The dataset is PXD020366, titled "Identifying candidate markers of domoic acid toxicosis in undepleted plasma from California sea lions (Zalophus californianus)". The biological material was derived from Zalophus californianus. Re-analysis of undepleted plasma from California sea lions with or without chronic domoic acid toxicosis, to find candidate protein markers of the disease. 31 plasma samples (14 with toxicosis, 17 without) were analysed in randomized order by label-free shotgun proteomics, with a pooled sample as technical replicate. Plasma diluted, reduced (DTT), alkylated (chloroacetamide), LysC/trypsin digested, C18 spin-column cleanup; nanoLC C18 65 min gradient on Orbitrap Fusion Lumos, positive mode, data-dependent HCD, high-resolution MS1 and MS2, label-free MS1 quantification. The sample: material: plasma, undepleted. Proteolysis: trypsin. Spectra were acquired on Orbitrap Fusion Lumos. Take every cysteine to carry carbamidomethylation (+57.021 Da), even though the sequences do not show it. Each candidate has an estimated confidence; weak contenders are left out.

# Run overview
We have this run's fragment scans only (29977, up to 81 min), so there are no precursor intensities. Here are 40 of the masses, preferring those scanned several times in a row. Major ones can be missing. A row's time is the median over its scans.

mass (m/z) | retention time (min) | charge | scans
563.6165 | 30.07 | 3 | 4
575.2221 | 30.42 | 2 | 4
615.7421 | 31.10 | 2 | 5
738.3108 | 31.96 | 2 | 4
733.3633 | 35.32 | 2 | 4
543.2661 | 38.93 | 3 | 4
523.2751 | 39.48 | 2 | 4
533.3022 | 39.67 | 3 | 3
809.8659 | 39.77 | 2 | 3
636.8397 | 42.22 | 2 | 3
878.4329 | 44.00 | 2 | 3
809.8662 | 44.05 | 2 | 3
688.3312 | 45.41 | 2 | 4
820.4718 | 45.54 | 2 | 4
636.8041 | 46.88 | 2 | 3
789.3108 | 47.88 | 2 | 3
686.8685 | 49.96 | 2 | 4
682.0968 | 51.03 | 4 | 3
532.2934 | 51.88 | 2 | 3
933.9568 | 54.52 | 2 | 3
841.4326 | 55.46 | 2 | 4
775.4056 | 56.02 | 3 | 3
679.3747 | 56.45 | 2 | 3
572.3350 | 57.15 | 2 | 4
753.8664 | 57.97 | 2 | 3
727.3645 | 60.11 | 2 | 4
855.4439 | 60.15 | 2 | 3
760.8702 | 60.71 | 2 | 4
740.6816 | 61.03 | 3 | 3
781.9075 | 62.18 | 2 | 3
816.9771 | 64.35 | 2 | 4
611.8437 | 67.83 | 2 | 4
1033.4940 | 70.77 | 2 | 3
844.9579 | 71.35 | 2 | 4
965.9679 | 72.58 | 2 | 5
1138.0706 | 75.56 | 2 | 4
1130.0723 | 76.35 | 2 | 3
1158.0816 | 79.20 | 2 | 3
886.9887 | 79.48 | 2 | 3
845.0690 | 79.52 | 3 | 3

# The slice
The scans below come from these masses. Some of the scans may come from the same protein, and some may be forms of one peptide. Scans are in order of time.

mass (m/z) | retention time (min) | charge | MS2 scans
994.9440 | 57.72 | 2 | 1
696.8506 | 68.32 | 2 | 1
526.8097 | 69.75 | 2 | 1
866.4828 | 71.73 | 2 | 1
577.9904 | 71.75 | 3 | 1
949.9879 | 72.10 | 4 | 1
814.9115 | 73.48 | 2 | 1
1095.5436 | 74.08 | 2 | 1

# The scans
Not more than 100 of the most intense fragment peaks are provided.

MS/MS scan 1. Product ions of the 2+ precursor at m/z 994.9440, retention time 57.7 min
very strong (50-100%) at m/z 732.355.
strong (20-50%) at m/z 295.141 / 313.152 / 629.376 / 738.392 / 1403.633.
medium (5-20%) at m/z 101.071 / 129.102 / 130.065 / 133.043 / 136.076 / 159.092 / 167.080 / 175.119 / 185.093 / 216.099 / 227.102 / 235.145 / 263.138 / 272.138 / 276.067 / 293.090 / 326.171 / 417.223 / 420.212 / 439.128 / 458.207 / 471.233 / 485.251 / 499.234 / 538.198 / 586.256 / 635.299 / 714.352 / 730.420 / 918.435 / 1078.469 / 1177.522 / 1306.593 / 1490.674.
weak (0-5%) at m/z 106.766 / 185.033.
Peak annotations: 101.071 immonium Q, 129.102 y1-H2O, 133.043 immonium C(cam), 159.092 immonium W, 167.080 b2-H2O, 185.093 b2, 216.099 internal SQ, 227.102 internal PE, 295.141 b3-H2O, 313.152 b3, 326.171 internal PEV, 420.212 y4, 499.234 b4, 635.299 y6, 714.352 y7-H2O, 732.355 y7, 918.435 y8, 1078.469 y9, 1403.633 y12, 1490.674 y13
Interpretation: PSQWSPEVCWPSQTGDK (99%)
Source protein: Cytokine receptor common subunit beta (CSF2RB, A0A6J2D2V9)

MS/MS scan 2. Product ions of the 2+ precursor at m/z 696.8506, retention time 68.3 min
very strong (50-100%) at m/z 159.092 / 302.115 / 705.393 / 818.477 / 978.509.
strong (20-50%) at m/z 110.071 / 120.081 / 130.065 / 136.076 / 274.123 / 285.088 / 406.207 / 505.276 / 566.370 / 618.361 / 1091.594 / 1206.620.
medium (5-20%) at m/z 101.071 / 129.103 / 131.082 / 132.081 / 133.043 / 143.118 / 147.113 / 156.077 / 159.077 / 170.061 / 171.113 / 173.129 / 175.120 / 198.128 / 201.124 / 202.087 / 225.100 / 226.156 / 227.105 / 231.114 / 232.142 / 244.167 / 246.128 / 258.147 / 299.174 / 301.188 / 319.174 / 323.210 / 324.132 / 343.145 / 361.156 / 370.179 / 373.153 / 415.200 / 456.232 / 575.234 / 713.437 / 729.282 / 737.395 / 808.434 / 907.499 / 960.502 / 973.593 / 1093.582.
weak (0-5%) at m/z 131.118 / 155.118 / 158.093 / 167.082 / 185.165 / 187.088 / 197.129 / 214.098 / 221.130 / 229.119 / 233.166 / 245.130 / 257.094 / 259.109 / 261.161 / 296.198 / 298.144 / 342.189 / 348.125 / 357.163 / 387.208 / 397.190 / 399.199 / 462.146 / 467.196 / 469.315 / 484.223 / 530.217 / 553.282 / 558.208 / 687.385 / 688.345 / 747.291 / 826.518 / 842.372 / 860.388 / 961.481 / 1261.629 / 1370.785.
Peak annotations: 133.043 immonium C(cam), 158.093 y1-NH3, 159.092 immonium W, 173.129 internal LS-CO, 175.120 y1, 201.124 internal LS, 229.119 internal DI, 232.142 y2, 274.123 a2, 302.115 b2, 319.174 y3, 343.145 internal CLS-H2O, 361.156 internal CLS, 387.208 a3, 397.190 b3-H2O, 406.207 y4, 415.200 b3, 505.276 y5, 575.234 b4, 618.361 y6, 687.385 y7-H2O, 688.345 parent-NH3 2+, 705.393 y7, 818.477 y8, 960.502 y9-H2O, 961.481 y9-NH3, 978.509 y9, 1091.594 y10, 1206.620 y11
Interpretation: WDICLSIVSSGR (99%)
Source protein: Complement C1q subcomponent subunit A (C1QA, A0A6P9F829)

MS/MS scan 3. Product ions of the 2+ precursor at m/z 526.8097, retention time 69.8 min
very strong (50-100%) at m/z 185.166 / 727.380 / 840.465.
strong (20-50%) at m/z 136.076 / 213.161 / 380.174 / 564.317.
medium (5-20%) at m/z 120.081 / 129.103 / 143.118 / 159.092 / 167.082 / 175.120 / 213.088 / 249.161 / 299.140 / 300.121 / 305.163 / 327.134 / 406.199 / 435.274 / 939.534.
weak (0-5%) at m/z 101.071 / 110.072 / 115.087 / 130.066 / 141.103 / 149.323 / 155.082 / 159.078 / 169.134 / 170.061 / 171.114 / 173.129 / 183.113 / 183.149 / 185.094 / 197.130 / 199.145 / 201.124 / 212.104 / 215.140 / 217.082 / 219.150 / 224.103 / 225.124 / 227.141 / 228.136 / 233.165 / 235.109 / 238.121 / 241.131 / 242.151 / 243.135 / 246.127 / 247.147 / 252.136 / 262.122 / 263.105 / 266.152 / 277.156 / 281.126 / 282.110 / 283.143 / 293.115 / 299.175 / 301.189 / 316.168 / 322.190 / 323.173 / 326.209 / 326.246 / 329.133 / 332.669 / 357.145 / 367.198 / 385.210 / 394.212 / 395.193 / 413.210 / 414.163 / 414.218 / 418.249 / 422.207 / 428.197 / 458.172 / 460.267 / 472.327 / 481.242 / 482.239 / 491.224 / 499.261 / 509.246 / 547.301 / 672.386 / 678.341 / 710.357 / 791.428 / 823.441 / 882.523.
Peak annotations: 120.081 immonium F, 136.076 immonium Y, 175.120 y1, 185.166 a2, 213.161 b2, 215.140 internal EL-CO, 225.124 internal EL-H2O, 243.135 internal EL, 249.161 internal LY-CO, 277.156 internal LY, 293.115 internal YE, 305.163 y2-NH3, 322.190 y2, 326.246 b3, 406.199 internal LYE, 418.249 y3-NH3, 435.274 y3, 564.317 y4, 710.357 y5-NH3, 727.380 y5, 823.441 y6-NH3, 840.465 y6, 939.534 y7
Interpretation: LVLYELFR (99%)
Source protein: T-lymphocyte activation antigen CD86 (CD86, A0A6J2CJN4)

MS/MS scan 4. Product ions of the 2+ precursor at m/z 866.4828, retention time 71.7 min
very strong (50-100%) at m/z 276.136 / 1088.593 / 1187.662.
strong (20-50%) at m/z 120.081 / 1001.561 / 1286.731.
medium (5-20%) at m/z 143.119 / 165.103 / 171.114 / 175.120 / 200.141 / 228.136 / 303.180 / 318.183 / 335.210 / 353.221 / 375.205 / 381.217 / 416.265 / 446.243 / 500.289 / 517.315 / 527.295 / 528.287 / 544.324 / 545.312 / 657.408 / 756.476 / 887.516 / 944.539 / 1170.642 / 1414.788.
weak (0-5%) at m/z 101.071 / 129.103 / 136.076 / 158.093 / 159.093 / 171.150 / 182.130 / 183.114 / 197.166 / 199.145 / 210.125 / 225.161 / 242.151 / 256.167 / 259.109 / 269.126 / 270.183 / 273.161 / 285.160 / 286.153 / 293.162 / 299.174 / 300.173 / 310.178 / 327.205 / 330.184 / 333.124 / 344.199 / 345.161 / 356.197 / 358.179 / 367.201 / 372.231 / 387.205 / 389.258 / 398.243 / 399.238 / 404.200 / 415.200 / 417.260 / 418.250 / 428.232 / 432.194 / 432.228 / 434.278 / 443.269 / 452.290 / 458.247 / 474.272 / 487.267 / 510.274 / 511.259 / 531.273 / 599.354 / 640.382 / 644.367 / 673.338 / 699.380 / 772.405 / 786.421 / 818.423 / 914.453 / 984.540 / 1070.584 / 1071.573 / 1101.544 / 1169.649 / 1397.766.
Peak annotations: 101.071 immonium Q, 120.081 immonium F, 143.119 a2, 158.093 y1-NH3, 171.114 b2, 171.150 internal VV-CO, 175.120 y1, 199.145 internal VV, 200.141 internal QV-CO, 228.136 internal QV, 242.151 internal LQ, 276.136 internal FQ, 286.153 y2-NH3, 300.173 b3-H2O, 303.180 y2, 318.183 b3, 327.205 internal QVV, 333.124 internal SGGM, 344.199 internal MVL, 345.161 internal GGMV, 375.205 internal FQV, 399.238 y3-NH3, 416.265 y3, 418.250 a4, 428.232 b4-H2O, 446.243 b4, 474.272 internal FQVV, 517.315 a5, 527.295 b5-H2O, 528.287 b5-NH3, 544.324 y4, 545.312 b5, 640.382 y5-NH3, 657.408 y5, 699.380 y13-NH3 2+, 756.476 y6, 887.516 y7, 944.539 y8, 984.540 y9-NH3, 1001.561 y9, 1070.584 y10-H2O, 1071.573 y10-NH3, 1088.593 y10, 1169.649 y11-H2O, 1170.642 b12-H2O, 1187.662 y11, 1286.731 y12, 1397.766 y13-NH3, 1414.788 y13
Interpretation: GIFQVVSGGMVLQLQR (99%)
Source protein: Complement C1q subcomponent subunit A (C1QA, A0A6P9F829)

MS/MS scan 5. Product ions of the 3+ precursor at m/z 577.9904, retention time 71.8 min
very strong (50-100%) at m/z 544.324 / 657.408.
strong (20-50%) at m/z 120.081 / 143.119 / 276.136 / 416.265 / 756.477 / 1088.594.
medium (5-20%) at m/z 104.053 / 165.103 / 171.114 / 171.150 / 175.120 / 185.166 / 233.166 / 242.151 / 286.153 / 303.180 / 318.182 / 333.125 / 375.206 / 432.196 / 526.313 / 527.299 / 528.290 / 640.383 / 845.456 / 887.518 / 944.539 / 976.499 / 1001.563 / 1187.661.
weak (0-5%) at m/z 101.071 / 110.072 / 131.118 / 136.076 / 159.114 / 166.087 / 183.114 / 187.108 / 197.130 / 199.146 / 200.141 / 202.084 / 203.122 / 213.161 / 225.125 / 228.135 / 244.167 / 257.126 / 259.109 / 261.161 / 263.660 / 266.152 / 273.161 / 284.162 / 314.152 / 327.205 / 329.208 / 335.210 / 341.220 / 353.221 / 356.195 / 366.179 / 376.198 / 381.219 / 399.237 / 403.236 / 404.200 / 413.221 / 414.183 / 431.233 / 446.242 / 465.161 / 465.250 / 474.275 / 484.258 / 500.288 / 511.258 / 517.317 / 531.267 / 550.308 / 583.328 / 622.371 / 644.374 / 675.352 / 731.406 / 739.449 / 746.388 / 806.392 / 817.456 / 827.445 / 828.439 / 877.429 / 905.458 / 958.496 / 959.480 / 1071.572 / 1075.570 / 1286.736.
The same neutral mass as scan 4, at another charge and at about the same time. Shared peaks include scan 4's y5, y6, y7, y8, y9, y10, y11 and y12.
Peak annotations: 101.071 immonium Q, 104.053 immonium M, 120.081 immonium F, 143.119 a2, 159.114 internal VS-CO, 171.114 b2, 171.150 internal VV-CO, 175.120 y1, 185.166 internal VL-CO, 187.108 internal VS, 199.146 internal VV, 200.141 internal QV-CO, 202.084 internal SGG, 213.161 internal VL, 228.135 internal QV, 233.166 internal IF-CO, 242.151 internal LQ, 261.161 internal IF, 276.136 internal FQ, 286.153 y2-NH3, 303.180 y2, 318.182 b3, 327.205 internal QVV, 329.208 y5 2+, 333.125 internal SGGM, 341.220 internal VLQ, 375.206 internal FQV, 399.237 y3-NH3, 416.265 y3, 446.242 b4, 474.275 internal FQVV, 526.313 y4-H2O, 527.299 b5-H2O, 544.324 y4, 640.383 y5-NH3, 644.374 b6, 657.408 y5, 731.406 b7, 739.449 y6-NH3, 756.477 y6, 817.456 a9, 827.445 b9-H2O, 845.456 b9, 887.518 y7, 944.539 y8, 958.496 b10-H2O, 959.480 b10-NH3, 976.499 b10, 1001.563 y9, 1071.572 y10-NH3, 1075.570 b11, 1088.594 y10, 1187.661 y11, 1286.736 y12
Interpretation: GIFQVVSGGMVLQLQR (99%)
Source protein: Complement C1q subcomponent subunit A (C1QA, A0A6P9F829)

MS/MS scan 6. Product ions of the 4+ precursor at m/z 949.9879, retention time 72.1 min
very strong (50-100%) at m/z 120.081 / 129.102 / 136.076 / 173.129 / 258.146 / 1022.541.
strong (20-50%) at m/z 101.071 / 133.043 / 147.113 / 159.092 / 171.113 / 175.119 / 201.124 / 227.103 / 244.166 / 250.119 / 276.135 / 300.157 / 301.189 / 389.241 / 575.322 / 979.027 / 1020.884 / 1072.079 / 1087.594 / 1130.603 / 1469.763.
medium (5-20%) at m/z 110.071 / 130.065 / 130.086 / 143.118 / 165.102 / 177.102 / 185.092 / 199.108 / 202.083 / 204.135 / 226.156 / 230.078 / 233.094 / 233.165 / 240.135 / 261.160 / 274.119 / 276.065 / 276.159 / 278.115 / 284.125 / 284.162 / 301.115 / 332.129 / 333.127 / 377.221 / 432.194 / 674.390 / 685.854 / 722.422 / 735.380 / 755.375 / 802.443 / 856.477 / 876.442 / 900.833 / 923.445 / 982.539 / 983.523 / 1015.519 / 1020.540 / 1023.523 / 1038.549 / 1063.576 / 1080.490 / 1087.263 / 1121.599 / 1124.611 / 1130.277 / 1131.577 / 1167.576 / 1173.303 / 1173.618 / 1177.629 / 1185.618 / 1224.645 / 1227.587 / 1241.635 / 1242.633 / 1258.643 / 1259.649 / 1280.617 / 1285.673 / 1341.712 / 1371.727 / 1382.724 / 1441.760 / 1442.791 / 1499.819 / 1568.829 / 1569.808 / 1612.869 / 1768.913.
Peak annotations: 101.071 immonium Q, 120.081 immonium F, 129.102 y1-H2O, 130.086 y1-NH3, 133.043 immonium C(cam), 143.118 internal LG-CO, 147.113 y1, 159.092 immonium W, 171.113 internal LG, 173.129 a2, 201.124 b2, 202.083 internal NS, 233.165 internal IF-CO, 240.135 b3-H2O, 258.146 b3, 261.160 internal IF, 276.065 internal CD, 276.135 internal FQ, 276.159 y2, 301.115 internal GDQ, 389.241 y3, 575.322 y4, 674.390 y5, 802.443 y6, 856.477 y14 2+, 979.027 y17 2+, 1022.541 y18 2+, 1063.576 y19-NH3 2+, 1072.079 y19 2+, 1121.599 y20 2+, 1130.603 y9, 1131.577 y30 3+, 1185.618 y21 2+, 1241.635 y10-NH3, 1242.633 y10-NH3 iso1, 1258.643 y10, 1259.649 y10 iso1, 1280.617 b12, 1371.727 y11, 1442.791 y26-H2O 2+, 1499.819 y12, 1612.869 y13
Interpretation: SLGFCDTNSKGIFQVVSGGMVLQLQRGDQVWIEK (99%)
Source protein: Complement C1q subcomponent subunit A (C1QA, A0A6P9F829)

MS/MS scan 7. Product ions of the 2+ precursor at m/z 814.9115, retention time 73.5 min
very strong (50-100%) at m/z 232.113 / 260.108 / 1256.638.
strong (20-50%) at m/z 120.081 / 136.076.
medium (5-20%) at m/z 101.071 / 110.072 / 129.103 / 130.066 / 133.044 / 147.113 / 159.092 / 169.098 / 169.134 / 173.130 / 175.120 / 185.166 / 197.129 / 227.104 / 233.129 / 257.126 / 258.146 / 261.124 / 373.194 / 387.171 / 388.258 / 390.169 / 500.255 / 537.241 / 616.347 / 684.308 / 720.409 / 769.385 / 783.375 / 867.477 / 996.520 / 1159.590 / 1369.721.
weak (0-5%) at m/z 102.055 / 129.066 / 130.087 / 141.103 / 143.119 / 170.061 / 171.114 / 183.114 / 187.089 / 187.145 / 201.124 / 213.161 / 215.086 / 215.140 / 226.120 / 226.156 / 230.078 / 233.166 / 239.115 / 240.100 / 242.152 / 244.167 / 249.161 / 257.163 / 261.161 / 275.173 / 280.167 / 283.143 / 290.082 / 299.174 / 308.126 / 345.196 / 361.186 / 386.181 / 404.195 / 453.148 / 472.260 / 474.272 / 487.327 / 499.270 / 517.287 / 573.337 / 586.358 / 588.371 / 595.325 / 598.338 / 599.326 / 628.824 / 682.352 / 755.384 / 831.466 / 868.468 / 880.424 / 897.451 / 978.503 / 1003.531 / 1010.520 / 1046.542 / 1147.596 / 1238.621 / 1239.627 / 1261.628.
Peak annotations: 102.055 immonium E, 120.081 immonium F, 133.044 a1, 136.076 immonium Y, 175.120 y1, 185.166 internal VI-CO, 213.161 internal VI, 232.113 a2, 233.129 internal PY-CO, 260.108 b2, 261.124 internal PY, 345.196 a3, 361.186 y3, 373.194 b3, 390.169 internal PYE, 474.272 y4, 537.241 internal PYEF, 573.337 y5, 628.824 y10 2+, 684.308 internal PYEFF, 720.409 y6, 783.375 internal PYEFFV, 867.477 y7, 978.503 y8-H2O, 996.520 y8, 1159.590 y9, 1238.621 y10-H2O, 1239.627 y10-NH3, 1256.638 y10, 1369.721 y11
Interpretation: CVIPYEFFVIADR (99%)
Source protein: Cytokine receptor common subunit beta (CSF2RB, A0A6J2D2V9)

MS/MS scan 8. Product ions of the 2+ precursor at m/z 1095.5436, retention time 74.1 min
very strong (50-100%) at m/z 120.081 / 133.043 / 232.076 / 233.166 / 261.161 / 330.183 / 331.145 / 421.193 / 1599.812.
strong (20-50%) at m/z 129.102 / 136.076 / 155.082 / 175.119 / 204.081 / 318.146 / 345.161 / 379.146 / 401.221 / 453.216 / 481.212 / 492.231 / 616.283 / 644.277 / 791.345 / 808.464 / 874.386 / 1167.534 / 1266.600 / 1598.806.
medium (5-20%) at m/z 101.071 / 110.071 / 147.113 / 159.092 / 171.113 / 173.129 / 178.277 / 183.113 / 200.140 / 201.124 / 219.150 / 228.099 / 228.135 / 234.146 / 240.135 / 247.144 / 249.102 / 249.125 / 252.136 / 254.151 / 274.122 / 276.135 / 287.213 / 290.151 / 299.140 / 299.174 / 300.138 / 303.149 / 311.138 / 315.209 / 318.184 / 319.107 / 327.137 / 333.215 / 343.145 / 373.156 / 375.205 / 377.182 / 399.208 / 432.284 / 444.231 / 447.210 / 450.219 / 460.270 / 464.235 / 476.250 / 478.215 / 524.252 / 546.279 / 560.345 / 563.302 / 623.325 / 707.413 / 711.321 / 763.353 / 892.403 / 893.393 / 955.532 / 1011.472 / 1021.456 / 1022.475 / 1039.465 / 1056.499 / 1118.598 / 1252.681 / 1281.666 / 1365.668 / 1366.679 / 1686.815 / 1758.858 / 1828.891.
Peak annotations: 101.071 immonium Q, 120.081 immonium F, 129.102 y1-H2O, 133.043 immonium C(cam), 136.076 immonium Y, 147.113 y1, 233.166 a2, 234.146 y2, 254.151 internal VPG, 261.161 b2, 315.209 y3-H2O, 318.146 internal PGY, 331.145 internal CAV, 333.215 y3, 345.161 internal LCA, 375.205 internal FQV, 377.182 internal TFQ, 421.193 b3, 432.284 y4, 444.231 internal LCAV, 464.235 a4, 476.250 internal TFQV, 481.212 internal PGYY, 492.231 b4, 524.252 internal FTFQ, 560.345 y5, 644.277 internal PGYYY, 707.413 y6, 791.345 internal PGYYYF, 808.464 y7, 955.532 y8, 1118.598 y9, 1281.666 y10, 1598.806 y13, 1599.812 y13 iso1
Interpretation: FLCAVPGYYYFTFQVVSK picked at isotope +1 (99%)
Source protein: Complement C1q subcomponent subunit A (C1QA, A0A6P9F829)

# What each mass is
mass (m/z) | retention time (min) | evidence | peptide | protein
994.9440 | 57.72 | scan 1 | PSQWSPEVCWPSQTGDK | CSF2RB
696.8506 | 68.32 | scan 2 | WDICLSIVSSGR | C1QA
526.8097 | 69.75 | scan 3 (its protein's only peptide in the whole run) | LVLYELFR | CD86 (rests on one peptide)
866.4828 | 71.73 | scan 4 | GIFQVVSGGMVLQLQR | C1QA
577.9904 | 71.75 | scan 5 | GIFQVVSGGMVLQLQR | C1QA
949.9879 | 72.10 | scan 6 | SLGFCDTNSKGIFQVVSGGMVLQLQRGDQVWIEK | C1QA
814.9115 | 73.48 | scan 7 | CVIPYEFFVIADR | CSF2RB
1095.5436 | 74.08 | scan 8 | FLCAVPGYYYFTFQVVSK picked at isotope +1 | C1QA

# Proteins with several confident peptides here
- Scans 1 and 7: 2 peptides of Cytokine receptor common subunit beta (CSF2RB, A0A6J2D2V9). These scans cover residues 96-108 and 224-240 of its 902 residues.
- Scans 2, 4, 5, 6 and 8: 4 peptides of Complement C1q subcomponent subunit A (C1QA, A0A6P9F829). These scans cover residues 151-180 and 186-219 of its 245 residues.